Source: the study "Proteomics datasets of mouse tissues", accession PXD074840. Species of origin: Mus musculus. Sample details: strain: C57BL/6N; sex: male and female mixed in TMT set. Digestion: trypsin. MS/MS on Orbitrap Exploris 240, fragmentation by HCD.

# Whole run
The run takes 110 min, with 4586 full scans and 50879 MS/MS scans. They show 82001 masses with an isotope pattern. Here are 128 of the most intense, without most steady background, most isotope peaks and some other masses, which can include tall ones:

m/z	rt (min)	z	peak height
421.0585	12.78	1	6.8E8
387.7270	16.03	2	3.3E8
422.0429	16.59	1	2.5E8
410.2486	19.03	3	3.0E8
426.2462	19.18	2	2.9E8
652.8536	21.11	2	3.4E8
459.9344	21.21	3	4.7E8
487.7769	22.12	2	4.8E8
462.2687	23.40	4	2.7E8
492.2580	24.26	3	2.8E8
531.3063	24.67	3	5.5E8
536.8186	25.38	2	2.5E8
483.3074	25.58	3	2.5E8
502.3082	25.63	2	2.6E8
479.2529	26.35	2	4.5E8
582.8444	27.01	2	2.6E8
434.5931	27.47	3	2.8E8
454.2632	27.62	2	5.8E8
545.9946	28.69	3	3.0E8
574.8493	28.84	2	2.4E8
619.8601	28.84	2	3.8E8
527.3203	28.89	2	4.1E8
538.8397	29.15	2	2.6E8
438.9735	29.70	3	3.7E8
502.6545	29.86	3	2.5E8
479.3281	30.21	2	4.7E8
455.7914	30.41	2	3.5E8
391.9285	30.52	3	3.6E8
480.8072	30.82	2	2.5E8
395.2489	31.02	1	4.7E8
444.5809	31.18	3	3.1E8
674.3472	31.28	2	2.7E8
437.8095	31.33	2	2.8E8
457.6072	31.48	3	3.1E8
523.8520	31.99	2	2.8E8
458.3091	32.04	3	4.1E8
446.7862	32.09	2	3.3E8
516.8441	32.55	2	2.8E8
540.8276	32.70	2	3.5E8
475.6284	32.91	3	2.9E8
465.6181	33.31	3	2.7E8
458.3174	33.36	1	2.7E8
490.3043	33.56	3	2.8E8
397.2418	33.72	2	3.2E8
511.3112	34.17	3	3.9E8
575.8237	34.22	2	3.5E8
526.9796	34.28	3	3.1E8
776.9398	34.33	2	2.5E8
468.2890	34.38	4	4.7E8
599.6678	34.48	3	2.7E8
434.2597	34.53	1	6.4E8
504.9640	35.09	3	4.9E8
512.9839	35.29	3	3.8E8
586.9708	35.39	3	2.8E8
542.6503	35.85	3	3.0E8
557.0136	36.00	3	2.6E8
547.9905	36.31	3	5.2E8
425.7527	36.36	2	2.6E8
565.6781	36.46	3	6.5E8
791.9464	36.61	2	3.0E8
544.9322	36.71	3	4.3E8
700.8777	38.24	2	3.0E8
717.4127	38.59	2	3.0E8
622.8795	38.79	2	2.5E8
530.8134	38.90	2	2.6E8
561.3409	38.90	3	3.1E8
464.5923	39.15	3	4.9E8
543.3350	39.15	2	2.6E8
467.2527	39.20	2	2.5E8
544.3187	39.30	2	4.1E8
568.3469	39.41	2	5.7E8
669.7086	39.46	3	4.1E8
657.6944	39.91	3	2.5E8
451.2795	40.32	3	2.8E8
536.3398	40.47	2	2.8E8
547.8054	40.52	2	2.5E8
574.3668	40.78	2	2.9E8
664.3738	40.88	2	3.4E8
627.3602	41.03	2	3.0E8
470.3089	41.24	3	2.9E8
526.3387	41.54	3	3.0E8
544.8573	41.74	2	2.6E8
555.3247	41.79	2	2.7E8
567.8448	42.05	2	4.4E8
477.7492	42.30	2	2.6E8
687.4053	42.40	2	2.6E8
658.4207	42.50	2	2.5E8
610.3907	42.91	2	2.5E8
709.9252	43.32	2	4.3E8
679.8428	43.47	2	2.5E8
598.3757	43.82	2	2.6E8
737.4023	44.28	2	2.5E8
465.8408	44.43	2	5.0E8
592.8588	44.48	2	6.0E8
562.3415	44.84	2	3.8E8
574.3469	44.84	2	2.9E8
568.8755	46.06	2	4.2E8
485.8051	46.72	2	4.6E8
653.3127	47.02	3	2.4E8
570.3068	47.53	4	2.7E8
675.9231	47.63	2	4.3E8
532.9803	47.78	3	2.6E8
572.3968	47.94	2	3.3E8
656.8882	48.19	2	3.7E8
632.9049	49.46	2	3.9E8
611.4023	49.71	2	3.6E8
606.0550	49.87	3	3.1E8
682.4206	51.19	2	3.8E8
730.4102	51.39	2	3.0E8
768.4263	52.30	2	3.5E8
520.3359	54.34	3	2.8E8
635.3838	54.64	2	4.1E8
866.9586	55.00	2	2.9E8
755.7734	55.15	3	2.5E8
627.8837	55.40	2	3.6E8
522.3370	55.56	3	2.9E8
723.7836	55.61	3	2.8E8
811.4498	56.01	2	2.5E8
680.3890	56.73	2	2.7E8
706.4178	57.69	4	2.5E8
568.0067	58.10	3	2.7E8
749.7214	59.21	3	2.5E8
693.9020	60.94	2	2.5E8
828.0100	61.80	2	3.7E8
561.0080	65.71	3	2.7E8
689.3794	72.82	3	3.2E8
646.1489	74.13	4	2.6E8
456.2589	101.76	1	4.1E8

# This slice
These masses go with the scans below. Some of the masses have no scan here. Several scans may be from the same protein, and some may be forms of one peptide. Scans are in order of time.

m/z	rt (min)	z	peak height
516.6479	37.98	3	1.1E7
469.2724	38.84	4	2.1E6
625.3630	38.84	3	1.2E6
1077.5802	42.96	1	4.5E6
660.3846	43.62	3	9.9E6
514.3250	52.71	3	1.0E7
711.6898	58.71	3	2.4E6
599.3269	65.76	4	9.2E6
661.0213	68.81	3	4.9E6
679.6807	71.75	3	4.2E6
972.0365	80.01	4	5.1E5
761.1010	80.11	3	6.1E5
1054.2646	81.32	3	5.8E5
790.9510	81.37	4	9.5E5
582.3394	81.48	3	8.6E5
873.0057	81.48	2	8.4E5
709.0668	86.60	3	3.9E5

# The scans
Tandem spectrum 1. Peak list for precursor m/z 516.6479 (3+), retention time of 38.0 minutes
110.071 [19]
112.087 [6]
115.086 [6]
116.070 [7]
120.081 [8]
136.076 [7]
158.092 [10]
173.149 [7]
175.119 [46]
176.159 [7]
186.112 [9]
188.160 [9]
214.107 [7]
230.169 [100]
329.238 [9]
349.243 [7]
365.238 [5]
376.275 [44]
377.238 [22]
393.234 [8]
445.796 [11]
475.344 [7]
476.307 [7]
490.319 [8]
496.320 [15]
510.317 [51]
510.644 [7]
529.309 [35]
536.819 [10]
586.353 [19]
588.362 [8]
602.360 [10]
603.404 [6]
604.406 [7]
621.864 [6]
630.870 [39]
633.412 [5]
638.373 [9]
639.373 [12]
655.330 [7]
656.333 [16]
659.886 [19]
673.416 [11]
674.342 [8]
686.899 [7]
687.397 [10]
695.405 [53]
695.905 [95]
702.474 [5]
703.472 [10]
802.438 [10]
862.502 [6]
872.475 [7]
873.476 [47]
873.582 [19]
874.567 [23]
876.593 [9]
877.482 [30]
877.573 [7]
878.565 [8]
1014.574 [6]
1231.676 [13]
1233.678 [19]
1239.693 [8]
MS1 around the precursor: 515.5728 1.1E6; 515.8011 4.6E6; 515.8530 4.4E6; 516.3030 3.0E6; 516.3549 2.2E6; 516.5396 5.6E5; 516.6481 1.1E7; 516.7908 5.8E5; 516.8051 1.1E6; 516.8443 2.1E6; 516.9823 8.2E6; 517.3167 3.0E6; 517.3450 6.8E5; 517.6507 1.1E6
Fragment matches: 112.087 = Imm-R-NH3 | 120.081 = Imm-F | 158.092 = y1-NH3 | 175.119 = y1 | 230.169 = cleaved tag | 349.243 = a1 | 377.238 = b1 | 445.796 = b4^2 | 476.307 = b2 | 510.317 = b5^2 | 510.644 = p-H2O^3 | 529.309 = y5 | 536.819 = y8^2 | 586.353 = y9^2 | 602.360 = b7^2 | 621.864 = b8-H2O^2 | 630.870 = b8^2
Suggested sequence: [TMT6plex]-FVGK[TMT6plex]EPSGLR
Certainty: 0.99
Source protein: Glutaminase liver isoform, mitochondrial (Gls2, Q571F8)

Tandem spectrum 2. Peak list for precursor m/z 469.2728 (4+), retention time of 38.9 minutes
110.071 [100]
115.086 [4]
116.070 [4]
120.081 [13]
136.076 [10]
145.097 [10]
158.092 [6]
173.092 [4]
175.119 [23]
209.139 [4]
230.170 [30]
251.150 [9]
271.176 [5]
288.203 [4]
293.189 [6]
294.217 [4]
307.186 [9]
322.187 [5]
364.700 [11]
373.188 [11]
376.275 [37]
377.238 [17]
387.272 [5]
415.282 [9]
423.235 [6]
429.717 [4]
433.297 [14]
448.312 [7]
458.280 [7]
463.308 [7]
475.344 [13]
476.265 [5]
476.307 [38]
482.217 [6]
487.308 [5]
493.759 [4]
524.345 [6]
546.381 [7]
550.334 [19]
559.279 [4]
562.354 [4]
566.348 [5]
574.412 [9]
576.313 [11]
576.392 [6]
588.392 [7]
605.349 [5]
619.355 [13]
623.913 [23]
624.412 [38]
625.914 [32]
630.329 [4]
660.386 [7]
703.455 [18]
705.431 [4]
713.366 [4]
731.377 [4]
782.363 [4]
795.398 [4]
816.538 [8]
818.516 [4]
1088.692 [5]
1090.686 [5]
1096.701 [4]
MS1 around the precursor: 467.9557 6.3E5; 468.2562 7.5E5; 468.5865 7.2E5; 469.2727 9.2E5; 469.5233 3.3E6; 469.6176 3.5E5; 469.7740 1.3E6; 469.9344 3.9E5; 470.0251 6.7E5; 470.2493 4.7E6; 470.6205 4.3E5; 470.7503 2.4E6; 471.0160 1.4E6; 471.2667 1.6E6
Fragment matches: 110.071 = Imm-H | 145.097 = a2 | 173.092 = b2 | 230.170 = cleaved tag | 322.187 = internal ALH | 376.275 = y1 | 423.235 = b4 | 475.344 = y2 | 574.412 = y3 | 703.455 = y4 | 816.538 = y5
Suggested sequence: TALHVAAAEGHIEVVK[TMT6plex]
Certainty: 0.90
Source protein: Glutaminase liver isoform, mitochondrial (Gls2, Q571F8)

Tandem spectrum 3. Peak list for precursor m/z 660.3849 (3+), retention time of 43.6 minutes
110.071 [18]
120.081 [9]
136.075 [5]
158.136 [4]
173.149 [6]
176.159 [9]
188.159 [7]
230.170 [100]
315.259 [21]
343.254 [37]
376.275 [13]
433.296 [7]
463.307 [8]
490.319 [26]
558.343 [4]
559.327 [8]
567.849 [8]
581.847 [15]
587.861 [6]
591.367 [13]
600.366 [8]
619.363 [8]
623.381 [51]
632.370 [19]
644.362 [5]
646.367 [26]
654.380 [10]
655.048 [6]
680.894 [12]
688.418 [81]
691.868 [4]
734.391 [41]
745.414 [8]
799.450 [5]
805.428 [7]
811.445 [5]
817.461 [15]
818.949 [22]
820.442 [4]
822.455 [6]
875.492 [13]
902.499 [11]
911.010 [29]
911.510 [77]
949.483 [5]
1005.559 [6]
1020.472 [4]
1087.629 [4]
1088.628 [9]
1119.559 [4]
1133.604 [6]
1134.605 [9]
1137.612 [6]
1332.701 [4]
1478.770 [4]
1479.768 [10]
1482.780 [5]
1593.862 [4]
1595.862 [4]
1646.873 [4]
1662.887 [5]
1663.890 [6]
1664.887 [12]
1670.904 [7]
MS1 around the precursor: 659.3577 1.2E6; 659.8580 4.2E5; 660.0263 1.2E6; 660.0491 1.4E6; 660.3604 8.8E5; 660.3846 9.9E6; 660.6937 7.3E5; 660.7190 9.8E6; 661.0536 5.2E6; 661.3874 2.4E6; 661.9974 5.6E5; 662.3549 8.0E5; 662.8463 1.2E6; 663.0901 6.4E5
Fragment matches: 120.081 = Imm-F | 230.170 = cleaved tag | 315.259 = a1 | 343.254 = b1 | 376.275 = y1 | 433.296 = y2 | 490.319 = b2 | 558.343 = internal AK[TMT6plex]E | 581.847 = b6^2 | 587.861 = y7^2 | 591.367 = y4 | 619.363 = b3 | 623.381 = y8^2 | 646.367 = b7^2 | 654.380 = p-H2O^3 | 680.894 = y9^2 | 688.418 = y5 | 734.391 = b4 | 745.414 = b9^2 | 799.450 = y6-H2O | 805.428 = b5 | 817.461 = y6 | 818.949 = y11^2
Suggested sequence: [TMT6plex]-IFEDAK[TMT6plex]EPTGGK[TMT6plex]
Certainty: 0.99
Source protein: Glutaminase liver isoform, mitochondrial (Gls2, Q571F8)

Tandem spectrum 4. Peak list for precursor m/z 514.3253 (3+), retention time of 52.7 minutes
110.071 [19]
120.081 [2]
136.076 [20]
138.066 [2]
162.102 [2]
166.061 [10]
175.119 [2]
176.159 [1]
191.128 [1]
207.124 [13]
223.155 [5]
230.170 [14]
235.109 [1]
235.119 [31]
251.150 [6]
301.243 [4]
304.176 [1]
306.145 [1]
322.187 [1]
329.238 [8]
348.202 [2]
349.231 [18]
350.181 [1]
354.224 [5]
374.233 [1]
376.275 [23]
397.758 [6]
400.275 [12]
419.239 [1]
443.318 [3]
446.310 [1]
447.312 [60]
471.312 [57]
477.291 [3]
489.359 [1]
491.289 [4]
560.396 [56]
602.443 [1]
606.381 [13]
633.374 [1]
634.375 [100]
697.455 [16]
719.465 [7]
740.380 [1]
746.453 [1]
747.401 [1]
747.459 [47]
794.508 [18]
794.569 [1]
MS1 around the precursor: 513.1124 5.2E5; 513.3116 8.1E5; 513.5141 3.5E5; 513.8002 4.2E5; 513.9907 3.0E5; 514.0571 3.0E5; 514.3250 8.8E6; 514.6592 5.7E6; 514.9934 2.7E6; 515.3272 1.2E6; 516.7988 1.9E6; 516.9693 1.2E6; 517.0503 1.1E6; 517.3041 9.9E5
Fragment matches: 110.071 = Imm-H | 136.076 = Imm-Y | 207.124 = internal PH-CO | 223.155 = internal HL-CO | 230.170 = cleaved tag | 235.109 = internal AY | 235.119 = internal PH | 251.150 = internal HL | 301.243 = a1 | 306.145 = internal AAY | 322.187 = internal HLA | 329.238 = b1 | 348.202 = internal IPH | 349.231 = y4^2 | 376.275 = y1 | 397.758 = y5^2 | 400.275 = b2 | 419.239 = internal PHLA | 443.318 = a3 | 447.312 = y2 | 471.312 = b3 | 491.289 = b7^2 | 560.396 = y3 | 606.381 = a4 | 634.375 = b4 | 697.455 = y4 | 719.465 = a5 | 747.459 = b5 | 794.508 = y5
Suggested sequence: [TMT6plex]-VAAYIPHLAK[TMT6plex]
Certainty: 0.99
Source protein: Glutaminase liver isoform, mitochondrial (Gls2, Q571F8)

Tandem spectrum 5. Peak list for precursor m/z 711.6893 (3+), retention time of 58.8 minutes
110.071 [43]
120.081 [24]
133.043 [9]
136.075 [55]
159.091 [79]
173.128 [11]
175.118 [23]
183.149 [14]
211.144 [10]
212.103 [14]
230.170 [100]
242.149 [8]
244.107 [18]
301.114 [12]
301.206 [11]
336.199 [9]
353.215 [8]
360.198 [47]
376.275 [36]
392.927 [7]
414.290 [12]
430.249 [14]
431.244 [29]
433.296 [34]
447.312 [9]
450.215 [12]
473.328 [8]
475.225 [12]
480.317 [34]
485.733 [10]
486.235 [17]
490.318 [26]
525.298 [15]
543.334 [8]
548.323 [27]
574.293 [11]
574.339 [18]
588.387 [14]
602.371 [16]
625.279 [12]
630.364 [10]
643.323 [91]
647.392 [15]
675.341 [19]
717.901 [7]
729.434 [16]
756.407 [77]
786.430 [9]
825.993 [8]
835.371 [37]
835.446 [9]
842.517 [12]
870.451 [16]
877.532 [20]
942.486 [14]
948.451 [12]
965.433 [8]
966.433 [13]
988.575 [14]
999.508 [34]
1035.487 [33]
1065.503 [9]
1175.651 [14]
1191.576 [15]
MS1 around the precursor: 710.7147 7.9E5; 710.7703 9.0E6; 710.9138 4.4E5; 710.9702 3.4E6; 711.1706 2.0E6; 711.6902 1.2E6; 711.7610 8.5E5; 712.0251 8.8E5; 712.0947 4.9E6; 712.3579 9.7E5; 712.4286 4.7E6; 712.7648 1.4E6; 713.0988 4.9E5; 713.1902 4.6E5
Fragment matches: 133.043 = Imm-C(cam) | 159.091 = Imm-W | 175.118 = y1 | 230.170 = cleaved tag | 301.114 = internal DGQ | 360.198 = y3 | 431.244 = b2 | 475.225 = y4 | 574.293 = y5 | 643.323 = b4 | 675.341 = y6 | 756.407 = b5 | 835.371 = y7 | 942.486 = b6 | 948.451 = y8 | 999.508 = b7 | 1035.487 = y9 | 1191.576 = y11
Suggested sequence: [TMT6plex]-SNPDLWGVSLC[Carbamidomethyl]TVDGQR
Certainty: 0.99
Source protein: Glutaminase liver isoform, mitochondrial (Gls2, Q571F8)
Probable second peptide in the scan: [TMT6plex]-AELSVIFADK[TMT6plex]PEK[TMT6plex], charge 3, m/z 712.10; its peaks: 376.275 = y1 | 430.249 = b2 | 543.334 = b3 | 602.371 = y3 | 630.364 = b4 | 729.434 = b5 | 842.517 = b6 | 1175.651 = b9

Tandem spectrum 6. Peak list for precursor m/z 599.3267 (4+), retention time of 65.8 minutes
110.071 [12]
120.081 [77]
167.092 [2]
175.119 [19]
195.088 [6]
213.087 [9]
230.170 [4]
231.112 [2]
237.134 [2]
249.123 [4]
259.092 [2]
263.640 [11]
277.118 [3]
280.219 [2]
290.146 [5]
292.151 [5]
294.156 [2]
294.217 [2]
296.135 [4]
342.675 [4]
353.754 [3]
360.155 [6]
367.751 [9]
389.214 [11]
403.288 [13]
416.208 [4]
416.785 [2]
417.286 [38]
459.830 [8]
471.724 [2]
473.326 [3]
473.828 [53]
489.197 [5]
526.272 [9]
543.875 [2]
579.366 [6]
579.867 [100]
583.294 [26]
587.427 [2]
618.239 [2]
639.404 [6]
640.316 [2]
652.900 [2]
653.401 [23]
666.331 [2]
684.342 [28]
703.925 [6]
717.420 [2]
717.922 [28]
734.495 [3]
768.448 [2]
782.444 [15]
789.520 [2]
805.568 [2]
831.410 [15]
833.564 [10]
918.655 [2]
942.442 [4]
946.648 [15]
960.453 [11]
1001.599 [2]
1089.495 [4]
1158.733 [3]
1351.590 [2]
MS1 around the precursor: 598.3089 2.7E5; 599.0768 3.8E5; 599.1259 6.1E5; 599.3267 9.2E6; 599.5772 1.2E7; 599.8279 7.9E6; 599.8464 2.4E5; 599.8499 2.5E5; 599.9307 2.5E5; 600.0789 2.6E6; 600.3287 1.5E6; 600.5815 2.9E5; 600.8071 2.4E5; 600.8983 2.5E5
Fragment matches: 110.071 = Imm-H | 120.081 = Imm-F | 167.092 = internal GH-CO | 175.119 = y1 | 195.088 = internal GH | 213.087 = internal PD | 230.170 = cleaved tag | 231.112 = internal FT-H2O | 237.134 = internal HV | 249.123 = internal FT | 259.092 = internal EE | 263.640 = y4^2 | 277.118 = internal FE | 290.146 = y2 | 292.151 = y5^2 | 294.156 = internal GHV | 294.217 = b1^2 | 296.135 = internal TGH | 342.675 = y6^2 | 360.155 = internal PDF | 367.751 = b2^2 | 389.214 = y3 | 416.208 = y7^2 | 417.286 = b3^2 | 471.724 = y8-H2O^2 | 473.828 = b4^2 | 489.197 = internal PDFE | 526.272 = y4 | 579.867 = b6^2 | 583.294 = y5 | 587.427 = b1 | 618.239 = internal PDFEE | 653.401 = b7^2 | 666.331 = y6-H2O | 684.342 = y6 | 717.922 = b8^2 | 734.495 = b2 | 782.444 = b9^2 | 805.568 = a3 | 831.410 = y7 | 833.564 = b3 | 918.655 = a4 | 942.442 = y8-H2O | 946.648 = b4 | 960.453 = y8 | 1089.495 = y9 | 1158.733 = b6 | 1351.590 = y11
Suggested sequence: [TMT6plex]-K[TMT6plex]FVIPDFEEFTGHVDR
Certainty: 0.99
Source protein: Glutaminase liver isoform, mitochondrial (Gls2, Q571F8)

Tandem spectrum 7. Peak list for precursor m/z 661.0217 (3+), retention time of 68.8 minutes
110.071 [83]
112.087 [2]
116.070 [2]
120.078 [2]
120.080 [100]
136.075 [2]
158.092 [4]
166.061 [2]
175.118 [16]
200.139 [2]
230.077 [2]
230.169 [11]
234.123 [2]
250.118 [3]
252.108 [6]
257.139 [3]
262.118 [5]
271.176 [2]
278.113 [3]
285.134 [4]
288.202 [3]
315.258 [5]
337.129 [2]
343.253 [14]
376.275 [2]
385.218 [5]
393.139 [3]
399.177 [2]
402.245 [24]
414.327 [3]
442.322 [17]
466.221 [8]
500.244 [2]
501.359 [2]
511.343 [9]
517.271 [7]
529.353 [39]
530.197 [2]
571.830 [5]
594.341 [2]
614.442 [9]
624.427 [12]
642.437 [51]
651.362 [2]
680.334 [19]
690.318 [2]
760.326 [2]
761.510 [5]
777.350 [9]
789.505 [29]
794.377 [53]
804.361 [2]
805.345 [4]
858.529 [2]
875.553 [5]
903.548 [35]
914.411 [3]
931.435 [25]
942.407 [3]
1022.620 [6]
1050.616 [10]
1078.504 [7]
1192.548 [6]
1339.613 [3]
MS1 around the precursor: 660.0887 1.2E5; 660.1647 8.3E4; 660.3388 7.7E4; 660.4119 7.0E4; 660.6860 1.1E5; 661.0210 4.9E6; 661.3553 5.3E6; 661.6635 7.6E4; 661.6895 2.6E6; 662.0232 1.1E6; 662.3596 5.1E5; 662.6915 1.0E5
Fragment matches: 110.071 = Imm-H | 112.087 = Imm-R-NH3 | 120.080 = Imm-F | 136.075 = Imm-Y | 158.092 = y1-NH3 | 175.118 = y1 | 230.077 = internal DN | 230.169 = cleaved tag | 234.123 = internal FN-CO | 250.118 = internal NY-CO | 252.108 = internal HN | 257.139 = internal FH-CO | 262.118 = internal FN | 271.176 = y2-NH3 | 278.113 = internal NY | 285.134 = internal FH | 288.202 = y2 | 315.258 = a1 | 343.253 = b1 | 385.218 = y3-NH3 | 393.139 = internal NYD | 399.177 = internal NFH | 402.245 = y3 | 414.327 = a2 | 442.322 = b2 | 466.221 = y7^2 | 500.244 = y4-NH3 | 501.359 = a3 | 511.343 = b3-H2O | 517.271 = y4 | 529.353 = b3 | 530.197 = internal HNYD | 594.341 = b8^2 | 614.442 = a4 | 624.427 = b4-H2O | 642.437 = b4 | 651.362 = b9^2 | 680.334 = y5 | 761.510 = a5 | 777.350 = y6-NH3 | 789.505 = b5 | 794.377 = y6 | 875.553 = a6 | 903.548 = b6 | 914.411 = y7-NH3 | 931.435 = y7 | 1022.620 = a7 | 1050.616 = b7 | 1078.504 = y8 | 1192.548 = y9 | 1339.613 = y10
Suggested sequence: [TMT6plex]-LVSLFNFHNYDNLR
Certainty: 0.99
Source protein: Glutaminase liver isoform, mitochondrial (Gls2, Q571F8)

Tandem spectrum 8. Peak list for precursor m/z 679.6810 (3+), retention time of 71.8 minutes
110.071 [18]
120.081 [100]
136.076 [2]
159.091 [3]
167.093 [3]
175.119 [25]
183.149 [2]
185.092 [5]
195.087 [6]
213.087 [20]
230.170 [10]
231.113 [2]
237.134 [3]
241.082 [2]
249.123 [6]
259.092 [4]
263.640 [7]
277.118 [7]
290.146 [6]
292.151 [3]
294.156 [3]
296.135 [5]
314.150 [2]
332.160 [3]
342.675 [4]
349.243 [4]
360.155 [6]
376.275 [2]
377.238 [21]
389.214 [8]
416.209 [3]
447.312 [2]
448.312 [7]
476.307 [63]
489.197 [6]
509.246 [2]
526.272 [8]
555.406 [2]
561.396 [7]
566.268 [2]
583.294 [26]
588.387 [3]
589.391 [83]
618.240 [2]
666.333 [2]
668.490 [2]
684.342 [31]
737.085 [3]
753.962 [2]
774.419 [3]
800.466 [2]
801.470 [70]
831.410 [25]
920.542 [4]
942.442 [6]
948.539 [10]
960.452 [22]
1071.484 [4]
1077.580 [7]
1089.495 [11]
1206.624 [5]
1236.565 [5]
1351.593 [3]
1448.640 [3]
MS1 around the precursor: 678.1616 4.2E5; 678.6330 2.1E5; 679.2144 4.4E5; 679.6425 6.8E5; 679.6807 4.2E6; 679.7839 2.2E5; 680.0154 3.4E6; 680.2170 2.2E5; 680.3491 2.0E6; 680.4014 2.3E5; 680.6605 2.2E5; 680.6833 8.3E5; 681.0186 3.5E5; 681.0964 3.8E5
Compared with scan 6, the neutral mass is about 357.26 Da lighter. Shared peaks include that scan's y5^2, y6, y6^2, y7, y7^2, y8, y9 and y11. Shifted by that mass: scan 6's b2 to 377.238 (b1 here), b3 to 476.307 (b2 here), b4 to 589.391 (b3 here), b6 to 801.470 (b5 here).
Fragment matches: 110.071 = Imm-H | 120.081 = Imm-F | 167.093 = internal GH-CO | 175.119 = y1 | 185.092 = internal PD-CO | 195.087 = internal GH | 213.087 = internal PD | 230.170 = cleaved tag | 231.113 = internal FT-H2O | 237.134 = internal HV | 241.082 = internal EE-H2O | 249.123 = internal FT | 259.092 = internal EE | 263.640 = y4^2 | 277.118 = internal FE | 290.146 = y2 | 292.151 = y5^2 | 294.156 = internal GHV | 296.135 = internal TGH | 342.675 = y6^2 | 349.243 = a1 | 360.155 = internal PDF | 377.238 = b1 | 389.214 = y3 | 416.209 = y7^2 | 448.312 = a2 | 476.307 = b2 | 489.197 = internal PDFE | 509.246 = y4-NH3 | 526.272 = y4 | 561.396 = a3 | 566.268 = y5-NH3 | 583.294 = y5 | 589.391 = b3 | 618.240 = internal PDFEE | 666.333 = y6-H2O | 684.342 = y6 | 801.470 = b5 | 831.410 = y7 | 920.542 = a6 | 942.442 = y8-H2O | 948.539 = b6 | 960.452 = y8 | 1071.484 = y9-H2O | 1077.580 = b7 | 1089.495 = y9 | 1206.624 = b8 | 1236.565 = y10 | 1351.593 = y11 | 1448.640 = y12
Suggested sequence: [TMT6plex]-FVIPDFEEFTGHVDR
Certainty: 0.99
Source protein: Glutaminase liver isoform, mitochondrial (Gls2, Q571F8)

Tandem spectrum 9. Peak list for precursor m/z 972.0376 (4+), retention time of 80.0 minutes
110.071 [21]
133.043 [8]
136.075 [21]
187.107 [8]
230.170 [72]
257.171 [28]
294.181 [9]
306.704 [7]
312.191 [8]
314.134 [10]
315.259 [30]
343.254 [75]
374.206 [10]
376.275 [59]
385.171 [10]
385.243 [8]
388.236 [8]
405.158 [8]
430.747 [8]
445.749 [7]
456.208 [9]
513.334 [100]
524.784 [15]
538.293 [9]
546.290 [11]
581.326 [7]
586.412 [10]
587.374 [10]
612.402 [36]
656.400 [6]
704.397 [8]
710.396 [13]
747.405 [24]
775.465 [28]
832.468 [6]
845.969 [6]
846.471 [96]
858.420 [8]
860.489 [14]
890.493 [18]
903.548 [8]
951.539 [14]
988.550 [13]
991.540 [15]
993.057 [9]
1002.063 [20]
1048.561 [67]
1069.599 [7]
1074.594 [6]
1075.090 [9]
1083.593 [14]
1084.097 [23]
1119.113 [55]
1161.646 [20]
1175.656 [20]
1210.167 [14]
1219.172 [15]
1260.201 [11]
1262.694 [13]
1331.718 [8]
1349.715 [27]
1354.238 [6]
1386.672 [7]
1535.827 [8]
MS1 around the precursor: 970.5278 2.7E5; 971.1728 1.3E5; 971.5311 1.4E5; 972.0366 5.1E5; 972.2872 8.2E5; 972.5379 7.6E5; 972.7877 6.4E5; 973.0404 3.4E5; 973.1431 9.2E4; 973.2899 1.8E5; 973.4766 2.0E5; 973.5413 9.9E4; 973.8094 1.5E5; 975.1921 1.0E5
Fragment matches: 110.071 = Imm-H | 133.043 = Imm-C(cam) | 136.075 = Imm-Y | 187.107 = internal SV | 230.170 = cleaved tag | 257.171 = y2^2 | 294.181 = internal PLT-H2O | 306.704 = y3^2 | 312.191 = internal PLT | 315.259 = a1 | 343.254 = b1 | 376.275 = y1 | 388.236 = y4^2 | 405.158 = internal PFC[Carbamidomethyl] | 445.749 = y5^2 | 513.334 = y2 | 524.784 = y7^2 | 546.290 = internal PLTYA | 581.326 = y8^2 | 587.374 = b3 | 612.402 = y3 | 704.397 = internal SC[Carbamidomethyl]VK[TMT6plex] | 747.405 = b4 | 775.465 = y4 | 846.471 = b10^2 | 860.489 = b5 | 890.493 = y5 | 951.539 = b12^2 | 988.550 = b6 | 991.540 = y6 | 993.057 = b13-H2O^2 | 1002.063 = b13^2 | 1048.561 = y7 | 1074.594 = b14-H2O^2 | 1075.090 = b14-NH3^2 | 1083.593 = b14^2 | 1084.097 = b14^2+i | 1119.113 = b15^2 | 1161.646 = y8 | 1175.656 = b16^2 | 1210.167 = b17-H2O^2 | 1219.172 = b17^2 | 1260.201 = b18-NH3^2 | 1262.694 = y9 | 1331.718 = y10-H2O | 1349.715 = y10 | 1354.238 = b20-NH3^2 | 1535.827 = y12
Suggested sequence: [TMT6plex]-IPFC[Carbamidomethyl]LQSC[Carbamidomethyl]VK[TMT6plex]PLTYAISVSTLGTDYVHK[TMT6plex]
Certainty: 0.99
Source protein: Glutaminase liver isoform, mitochondrial (Gls2, Q571F8)

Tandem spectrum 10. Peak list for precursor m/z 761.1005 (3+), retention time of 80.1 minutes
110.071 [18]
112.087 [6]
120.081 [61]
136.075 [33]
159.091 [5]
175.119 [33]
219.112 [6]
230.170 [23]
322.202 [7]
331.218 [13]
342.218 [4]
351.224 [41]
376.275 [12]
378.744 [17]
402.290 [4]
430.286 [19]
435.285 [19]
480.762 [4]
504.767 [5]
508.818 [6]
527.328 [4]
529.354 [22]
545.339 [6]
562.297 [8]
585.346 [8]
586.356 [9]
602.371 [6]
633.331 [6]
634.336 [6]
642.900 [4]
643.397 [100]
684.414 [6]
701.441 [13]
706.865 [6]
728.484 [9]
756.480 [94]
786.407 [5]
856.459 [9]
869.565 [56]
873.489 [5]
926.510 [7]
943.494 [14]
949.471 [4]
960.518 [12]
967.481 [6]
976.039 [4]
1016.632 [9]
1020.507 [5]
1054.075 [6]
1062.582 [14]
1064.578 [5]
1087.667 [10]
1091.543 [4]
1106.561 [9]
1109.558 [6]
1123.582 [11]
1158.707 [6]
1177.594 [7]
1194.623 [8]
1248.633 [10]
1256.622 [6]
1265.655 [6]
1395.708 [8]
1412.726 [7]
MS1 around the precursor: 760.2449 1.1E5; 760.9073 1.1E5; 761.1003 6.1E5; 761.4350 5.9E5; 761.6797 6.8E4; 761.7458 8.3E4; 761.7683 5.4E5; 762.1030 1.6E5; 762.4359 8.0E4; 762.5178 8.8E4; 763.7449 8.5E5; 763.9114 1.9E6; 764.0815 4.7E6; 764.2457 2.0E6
Fragment matches: 112.087 = Imm-R-NH3 | 120.081 = Imm-F | 136.075 = Imm-Y | 175.119 = y1 | 219.112 = internal FA | 230.170 = cleaved tag | 331.218 = b1 | 342.218 = y6-H2O^2 | 351.224 = y6^2 | 402.290 = a2 | 430.286 = b2 | 480.762 = y9^2 | 529.354 = b3 | 562.297 = y10^2 | 585.346 = y5-NH3 | 602.371 = y5 | 633.331 = y12^2 | 643.397 = b4 | 684.414 = y6-NH3 | 701.441 = y6 | 706.865 = y13^2 | 728.484 = a5 | 756.480 = b5 | 856.459 = y8-NH3 | 869.565 = b6 | 873.489 = y8 | 926.510 = y17^2 | 943.494 = y9-NH3 | 960.518 = y9 | 976.039 = y18^2 | 1016.632 = b7 | 1087.667 = b8 | 1106.561 = y10-NH3 | 1123.582 = y10 | 1158.707 = b9 | 1177.594 = y11-NH3 | 1194.623 = y11 | 1248.633 = y12-NH3 | 1265.655 = y12 | 1395.708 = y13-NH3 | 1412.726 = y13
Suggested sequence: [TMT6plex]-TVVNLLFAAYSGDVSALRR
Certainty: 0.99
Source protein: Glutaminase liver isoform, mitochondrial (Gls2, Q571F8)

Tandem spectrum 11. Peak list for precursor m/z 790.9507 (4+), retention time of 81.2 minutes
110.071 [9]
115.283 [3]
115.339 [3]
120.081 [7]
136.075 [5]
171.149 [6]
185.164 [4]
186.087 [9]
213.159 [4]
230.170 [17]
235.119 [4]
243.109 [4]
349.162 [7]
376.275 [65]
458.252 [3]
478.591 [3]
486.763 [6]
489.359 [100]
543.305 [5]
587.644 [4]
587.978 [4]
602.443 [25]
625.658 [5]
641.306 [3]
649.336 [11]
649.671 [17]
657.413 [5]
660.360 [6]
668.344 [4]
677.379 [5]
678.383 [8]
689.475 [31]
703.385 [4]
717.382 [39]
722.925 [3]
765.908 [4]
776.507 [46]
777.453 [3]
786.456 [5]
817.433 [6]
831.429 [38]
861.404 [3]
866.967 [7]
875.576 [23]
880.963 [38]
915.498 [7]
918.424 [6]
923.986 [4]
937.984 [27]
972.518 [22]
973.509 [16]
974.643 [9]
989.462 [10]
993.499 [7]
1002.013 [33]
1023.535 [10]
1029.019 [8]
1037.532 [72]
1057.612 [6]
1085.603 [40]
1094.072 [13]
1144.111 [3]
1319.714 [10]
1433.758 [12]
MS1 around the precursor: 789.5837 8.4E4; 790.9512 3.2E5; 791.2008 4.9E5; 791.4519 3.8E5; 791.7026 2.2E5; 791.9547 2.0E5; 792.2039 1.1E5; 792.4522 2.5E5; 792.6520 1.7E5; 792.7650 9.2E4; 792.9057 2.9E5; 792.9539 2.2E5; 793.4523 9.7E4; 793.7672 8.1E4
Fragment matches: 110.071 = Imm-H | 185.164 = internal IV-CO | 186.087 = internal NA | 213.159 = internal IV | 230.170 = cleaved tag | 235.119 = internal PH | 243.109 = internal NAG | 349.162 = internal PHN | 376.275 = y1 | 489.359 = y2 | 602.443 = y3 | 657.413 = b4 | 660.360 = b10^2 | 689.475 = y4 | 717.382 = b11^2 | 765.908 = b12^2 | 776.507 = y5 | 786.456 = b5 | 831.429 = b13^2 | 875.576 = y6 | 880.963 = b14^2 | 915.498 = b6 | 937.984 = b15^2 | 972.518 = b7 | 973.509 = b16^2 | 974.643 = y7 | 993.499 = b17-NH3^2 | 1002.013 = b17^2 | 1029.019 = b18-NH3^2 | 1037.532 = b18^2 | 1057.612 = a8 | 1085.603 = b8 | 1094.072 = b19^2 | 1319.714 = b10 | 1433.758 = b11
Suggested sequence: [TMT6plex]-LSLNEEGIPHNPMVNAGAIVVSSLIK[TMT6plex]
Certainty: 0.99
Source protein: Glutaminase liver isoform, mitochondrial (Gls2, Q571F8)

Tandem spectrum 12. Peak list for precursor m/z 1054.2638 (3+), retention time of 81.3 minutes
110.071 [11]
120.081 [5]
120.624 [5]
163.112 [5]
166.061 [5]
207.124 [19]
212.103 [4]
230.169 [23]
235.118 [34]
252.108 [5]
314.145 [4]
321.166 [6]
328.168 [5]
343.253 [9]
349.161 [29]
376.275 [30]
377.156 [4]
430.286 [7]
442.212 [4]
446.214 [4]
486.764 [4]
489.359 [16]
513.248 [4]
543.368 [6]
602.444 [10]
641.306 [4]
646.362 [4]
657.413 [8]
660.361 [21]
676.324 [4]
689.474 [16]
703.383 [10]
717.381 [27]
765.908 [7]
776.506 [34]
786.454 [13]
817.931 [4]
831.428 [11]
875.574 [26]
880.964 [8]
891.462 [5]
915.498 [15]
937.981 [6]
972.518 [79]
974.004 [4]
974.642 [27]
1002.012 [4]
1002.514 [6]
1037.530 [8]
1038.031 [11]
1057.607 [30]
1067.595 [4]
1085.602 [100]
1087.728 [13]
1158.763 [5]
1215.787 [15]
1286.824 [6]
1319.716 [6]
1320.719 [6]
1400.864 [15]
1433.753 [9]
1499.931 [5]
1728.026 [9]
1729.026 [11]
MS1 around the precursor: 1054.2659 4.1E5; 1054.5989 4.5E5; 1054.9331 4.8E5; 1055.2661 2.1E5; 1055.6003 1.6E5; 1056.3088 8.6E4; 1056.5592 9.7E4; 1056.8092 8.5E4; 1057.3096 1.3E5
The same neutral mass as scan 11, at another charge and at about the same time. The peaks in common include scan 11's b18^2, y1, y2, y3, y4, y5, y6 and y7.
Fragment matches: 110.071 = Imm-H | 207.124 = internal PH-CO | 212.103 = internal NP | 230.169 = cleaved tag | 235.118 = internal PH | 252.108 = internal HN | 314.145 = internal NAGA | 328.168 = internal PMV | 343.253 = b1 | 349.161 = internal PHN | 376.275 = y1 | 430.286 = b2 | 442.212 = internal NPMV | 446.214 = internal PHNP | 489.359 = y2 | 513.248 = internal PMVNA | 543.368 = b3 | 602.444 = y3 | 657.413 = b4 | 660.361 = b10^2 | 676.324 = internal PHNPMV | 689.474 = y4 | 717.381 = b11^2 | 765.908 = b12^2 | 776.506 = y5 | 786.454 = b5 | 831.428 = b13^2 | 875.574 = y6 | 880.964 = b14^2 | 915.498 = b6 | 937.981 = b15^2 | 972.518 = b7 | 974.642 = y7 | 1002.012 = b17^2 | 1002.514 = b17^2+i | 1037.530 = b18^2 | 1038.031 = b18^2+i | 1057.607 = a8 | 1067.595 = b8-H2O | 1085.602 = b8 | 1087.728 = y8 | 1158.763 = y9 | 1215.787 = y10 | 1286.824 = y11 | 1319.716 = b10 | 1320.719 = b10+i | 1400.864 = y12 | 1433.753 = b11 | 1499.931 = y13 | 1728.026 = y15 | 1729.026 = y15+i
Suggested sequence: [TMT6plex]-LSLNEEGIPHNPMVNAGAIVVSSLIK[TMT6plex]
Certainty: 0.99
Source protein: Glutaminase liver isoform, mitochondrial (Gls2, Q571F8)

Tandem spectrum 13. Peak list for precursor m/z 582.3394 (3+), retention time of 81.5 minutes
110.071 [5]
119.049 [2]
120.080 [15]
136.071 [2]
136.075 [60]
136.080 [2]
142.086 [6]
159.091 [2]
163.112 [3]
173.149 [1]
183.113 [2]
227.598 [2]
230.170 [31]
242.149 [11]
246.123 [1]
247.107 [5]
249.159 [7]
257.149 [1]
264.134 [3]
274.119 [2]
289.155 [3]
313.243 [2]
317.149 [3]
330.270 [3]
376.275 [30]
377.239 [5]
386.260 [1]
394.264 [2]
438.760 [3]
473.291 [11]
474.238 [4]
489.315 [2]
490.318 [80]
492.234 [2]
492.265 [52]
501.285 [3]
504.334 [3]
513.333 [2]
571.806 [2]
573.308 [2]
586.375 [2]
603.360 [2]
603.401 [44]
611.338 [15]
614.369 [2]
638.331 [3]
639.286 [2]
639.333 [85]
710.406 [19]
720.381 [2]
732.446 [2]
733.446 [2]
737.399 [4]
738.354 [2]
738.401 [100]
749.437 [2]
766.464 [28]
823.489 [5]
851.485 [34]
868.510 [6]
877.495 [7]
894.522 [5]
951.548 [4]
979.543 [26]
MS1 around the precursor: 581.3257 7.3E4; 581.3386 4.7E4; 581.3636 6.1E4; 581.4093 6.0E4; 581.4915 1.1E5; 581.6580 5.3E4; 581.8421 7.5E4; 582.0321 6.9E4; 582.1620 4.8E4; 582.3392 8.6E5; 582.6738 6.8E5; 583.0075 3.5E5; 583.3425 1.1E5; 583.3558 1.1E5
Fragment matches: 120.080 = Imm-F | 136.075 = Imm-Y | 230.170 = cleaved tag | 242.149 = internal LQ | 376.275 = y1 | 377.239 = b1 | 473.291 = y2-NH3 | 490.318 = y2 | 492.265 = b2 | 586.375 = y3-NH3 | 603.401 = y3 | 611.338 = a3 | 639.333 = b3 | 710.406 = a4 | 738.401 = b4 | 749.437 = y4-NH3 | 766.464 = y4 | 823.489 = a5 | 851.485 = b5 | 877.495 = y5-NH3 | 894.522 = y5 | 951.548 = a6 | 979.543 = b6
Suggested sequence: [TMT6plex]-FDFVLQYLNK[TMT6plex]
Certainty: 0.99
Source protein: Glutaminase liver isoform, mitochondrial (Gls2, Q571F8)

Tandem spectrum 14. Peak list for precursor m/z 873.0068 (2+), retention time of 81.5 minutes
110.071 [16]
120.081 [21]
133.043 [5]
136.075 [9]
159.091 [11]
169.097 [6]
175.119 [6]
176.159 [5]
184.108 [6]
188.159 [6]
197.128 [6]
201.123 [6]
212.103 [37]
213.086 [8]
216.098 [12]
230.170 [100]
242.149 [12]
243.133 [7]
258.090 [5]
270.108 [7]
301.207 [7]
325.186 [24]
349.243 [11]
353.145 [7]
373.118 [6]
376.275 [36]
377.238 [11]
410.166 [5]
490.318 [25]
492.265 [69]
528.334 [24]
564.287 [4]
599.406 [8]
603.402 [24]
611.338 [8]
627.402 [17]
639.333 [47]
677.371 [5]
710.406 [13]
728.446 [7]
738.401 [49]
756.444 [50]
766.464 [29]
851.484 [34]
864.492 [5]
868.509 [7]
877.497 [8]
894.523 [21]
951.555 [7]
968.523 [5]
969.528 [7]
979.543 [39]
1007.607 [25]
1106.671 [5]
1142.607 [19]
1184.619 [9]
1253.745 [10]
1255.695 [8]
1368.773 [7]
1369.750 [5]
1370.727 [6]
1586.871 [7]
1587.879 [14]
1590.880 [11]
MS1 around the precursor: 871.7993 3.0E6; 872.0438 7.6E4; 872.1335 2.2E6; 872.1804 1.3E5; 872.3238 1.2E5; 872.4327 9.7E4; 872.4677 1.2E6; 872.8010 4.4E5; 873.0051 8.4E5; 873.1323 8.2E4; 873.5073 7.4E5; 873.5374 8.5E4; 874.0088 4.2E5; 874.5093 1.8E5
Same neutral mass as scan 13, in a different charge state and at about the same time. The peaks in common include scan 13's b4, b5, b6, y1, y2, y3, y4 and y5.
Fragment matches: 120.081 = Imm-F | 136.075 = Imm-Y | 230.170 = cleaved tag | 242.149 = internal LQ | 349.243 = a1 | 376.275 = y1 | 377.238 = b1 | 490.318 = y2 | 492.265 = b2 | 603.402 = y3 | 611.338 = a3 | 639.333 = b3 | 710.406 = a4 | 738.401 = b4 | 766.464 = y4 | 851.484 = b5 | 864.492 = p-NH3^2 | 877.497 = y5-NH3 | 894.523 = y5 | 979.543 = b6 | 1007.607 = y6 | 1106.671 = y7 | 1142.607 = b7 | 1253.745 = y8 | 1255.695 = b8 | 1368.773 = y9
Suggested sequence: [TMT6plex]-FDFVLQYLNK[TMT6plex]
Certainty: 0.99
Source protein: Glutaminase liver isoform, mitochondrial (Gls2, Q571F8)
Probable second peptide in the scan: [TMT6plex]-ALNVEPDGTGLTC[Carbamidomethyl]SLAPNILSQL, charge 3, m/z 871.47; its peaks: 528.334 = b3 | 627.402 = b4 | 756.444 = b5 | 968.523 = b7

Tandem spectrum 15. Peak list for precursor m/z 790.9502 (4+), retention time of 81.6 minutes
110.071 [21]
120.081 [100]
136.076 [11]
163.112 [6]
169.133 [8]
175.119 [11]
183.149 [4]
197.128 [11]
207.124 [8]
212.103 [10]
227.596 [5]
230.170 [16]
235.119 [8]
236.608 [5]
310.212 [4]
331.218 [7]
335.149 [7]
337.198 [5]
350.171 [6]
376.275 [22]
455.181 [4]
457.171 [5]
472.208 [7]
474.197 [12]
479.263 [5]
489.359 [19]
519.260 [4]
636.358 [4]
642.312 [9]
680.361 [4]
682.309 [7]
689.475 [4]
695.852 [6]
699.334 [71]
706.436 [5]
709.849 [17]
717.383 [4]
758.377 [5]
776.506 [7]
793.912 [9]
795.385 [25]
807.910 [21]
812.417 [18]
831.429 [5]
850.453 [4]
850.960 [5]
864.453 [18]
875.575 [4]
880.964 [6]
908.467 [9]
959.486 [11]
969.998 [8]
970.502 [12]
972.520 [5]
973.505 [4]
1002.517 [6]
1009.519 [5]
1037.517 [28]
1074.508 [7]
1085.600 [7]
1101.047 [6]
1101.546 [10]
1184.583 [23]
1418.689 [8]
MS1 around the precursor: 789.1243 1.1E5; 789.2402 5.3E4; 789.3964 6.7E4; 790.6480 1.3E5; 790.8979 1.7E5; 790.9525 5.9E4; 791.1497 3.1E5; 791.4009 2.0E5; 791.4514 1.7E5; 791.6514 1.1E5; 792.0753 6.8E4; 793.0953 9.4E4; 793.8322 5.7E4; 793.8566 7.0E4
Same precursor as scan 11 and at about the same time. The peaks in common include that scan's b13^2, b14^2, b16^2, y1, y2, y4, y5 and y6.
Fragment matches: 110.071 = Imm-H | 230.170 = cleaved tag | 376.275 = y1 | 489.359 = y2 | 689.475 = y4 | 717.383 = b11^2 | 776.506 = y5 | 831.429 = b13^2 | 875.575 = y6 | 880.964 = b14^2 | 972.520 = b7 | 973.505 = b16^2 | 1085.600 = b8
Suggested sequence: [TMT6plex]-LSLNEEGIPHNPMVNAGAIVVSSLIK[TMT6plex]
Certainty: 0.90
Source protein: Glutaminase liver isoform, mitochondrial (Gls2, Q571F8)

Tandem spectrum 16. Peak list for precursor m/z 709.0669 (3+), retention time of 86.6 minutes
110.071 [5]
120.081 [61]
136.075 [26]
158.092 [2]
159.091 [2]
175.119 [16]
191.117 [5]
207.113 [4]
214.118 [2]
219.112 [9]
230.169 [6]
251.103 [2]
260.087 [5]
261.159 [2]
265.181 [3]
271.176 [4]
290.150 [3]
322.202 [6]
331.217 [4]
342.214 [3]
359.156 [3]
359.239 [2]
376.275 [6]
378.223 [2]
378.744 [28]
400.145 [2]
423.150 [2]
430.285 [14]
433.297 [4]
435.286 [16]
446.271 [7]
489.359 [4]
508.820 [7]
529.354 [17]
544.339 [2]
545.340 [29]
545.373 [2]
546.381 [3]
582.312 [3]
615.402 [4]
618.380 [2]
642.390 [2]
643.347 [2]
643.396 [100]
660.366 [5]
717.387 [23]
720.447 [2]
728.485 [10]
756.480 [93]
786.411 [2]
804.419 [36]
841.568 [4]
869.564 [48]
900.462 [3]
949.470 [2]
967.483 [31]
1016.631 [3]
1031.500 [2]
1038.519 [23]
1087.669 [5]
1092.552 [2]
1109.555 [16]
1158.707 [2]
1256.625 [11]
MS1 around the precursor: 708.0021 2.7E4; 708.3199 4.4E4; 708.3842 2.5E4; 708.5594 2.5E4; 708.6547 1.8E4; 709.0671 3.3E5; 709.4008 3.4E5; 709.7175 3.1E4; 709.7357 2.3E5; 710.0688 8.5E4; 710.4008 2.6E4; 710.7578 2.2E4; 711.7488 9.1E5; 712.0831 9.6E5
Against scan 10, this peptide measures about 156.10 Da lighter. The peaks in common include scan 10's b3, b4, b5, b6, b7, b8, b9 and y1. Moved by the same mass: scan 10's y5 to 446.271 (y4 here), y6 to 545.340 (y5 here), y8 to 717.387 (y7 here), y9 to 804.419 (y8 here), y10 to 967.483 (y9 here).
Fragment matches: 120.081 = Imm-F | 136.075 = Imm-Y | 158.092 = y1-NH3 | 175.119 = y1 | 191.117 = internal FA-CO | 214.118 = internal VN | 219.112 = internal FA | 230.169 = cleaved tag | 251.103 = internal YS | 260.087 = internal SGD | 261.159 = internal LF | 271.176 = y2-NH3 | 290.150 = internal FAA | 331.217 = b1 | 342.214 = y3-NH3 | 359.156 = internal SGDV | 359.239 = y3 | 423.150 = internal YSGD | 430.285 = b2 | 446.271 = y4 | 529.354 = b3 | 545.340 = y5 | 615.402 = a4 | 643.396 = b4 | 660.366 = y6 | 717.387 = y7 | 728.485 = a5 | 756.480 = b5 | 786.411 = y8-H2O | 804.419 = y8 | 841.568 = a6 | 869.564 = b6 | 949.470 = y9-H2O | 967.483 = y9 | 1016.631 = b7 | 1038.519 = y10 | 1087.669 = b8 | 1109.555 = y11 | 1158.707 = b9 | 1256.625 = y12
Suggested sequence: [TMT6plex]-TVVNLLFAAYSGDVSALR
Certainty: 0.99
Source protein: Glutaminase liver isoform, mitochondrial (Gls2, Q571F8)

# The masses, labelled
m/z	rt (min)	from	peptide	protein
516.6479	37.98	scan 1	[TMT6plex]-FVGK[TMT6plex]EPSGLR	Gls2
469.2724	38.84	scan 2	TALHVAAAEGHIEVVK[TMT6plex]	Gls2
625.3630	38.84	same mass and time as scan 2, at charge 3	TALHVAAAEGHIEVVK[TMT6plex]	Gls2
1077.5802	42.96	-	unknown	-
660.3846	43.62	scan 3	[TMT6plex]-IFEDAK[TMT6plex]EPTGGK[TMT6plex]	Gls2
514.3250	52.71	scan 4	[TMT6plex]-VAAYIPHLAK[TMT6plex]	Gls2
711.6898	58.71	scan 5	[TMT6plex]-SNPDLWGVSLC[Carbamidomethyl]TVDGQR	Gls2
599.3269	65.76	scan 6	[TMT6plex]-K[TMT6plex]FVIPDFEEFTGHVDR	Gls2
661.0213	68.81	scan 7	[TMT6plex]-LVSLFNFHNYDNLR	Gls2
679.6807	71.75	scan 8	[TMT6plex]-FVIPDFEEFTGHVDR	Gls2
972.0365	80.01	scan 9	[TMT6plex]-IPFC[Carbamidomethyl]LQSC[Carbamidomethyl]VK[TMT6plex]PLTYAISVSTLGTDYVHK[TMT6plex]	Gls2
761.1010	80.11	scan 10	[TMT6plex]-TVVNLLFAAYSGDVSALRR	Gls2
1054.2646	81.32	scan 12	[TMT6plex]-LSLNEEGIPHNPMVNAGAIVVSSLIK[TMT6plex]	Gls2
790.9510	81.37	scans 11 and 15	[TMT6plex]-LSLNEEGIPHNPMVNAGAIVVSSLIK[TMT6plex]	Gls2
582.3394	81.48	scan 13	[TMT6plex]-FDFVLQYLNK[TMT6plex]	Gls2
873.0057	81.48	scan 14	[TMT6plex]-FDFVLQYLNK[TMT6plex]	Gls2
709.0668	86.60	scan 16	[TMT6plex]-TVVNLLFAAYSGDVSALR	Gls2

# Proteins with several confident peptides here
- Scans 1, 2, 3, 4, 5, 6, 7, 8, 9, 10, 11, 12, 13, 14, 15 and 16: 13 peptides of Glutaminase liver isoform, mitochondrial (Gls2, Q571F8). These scans cover residues 151-205, 213-250, 254-279, 288-297, 454-467, 486-504 and 521-536 of its 602 residues.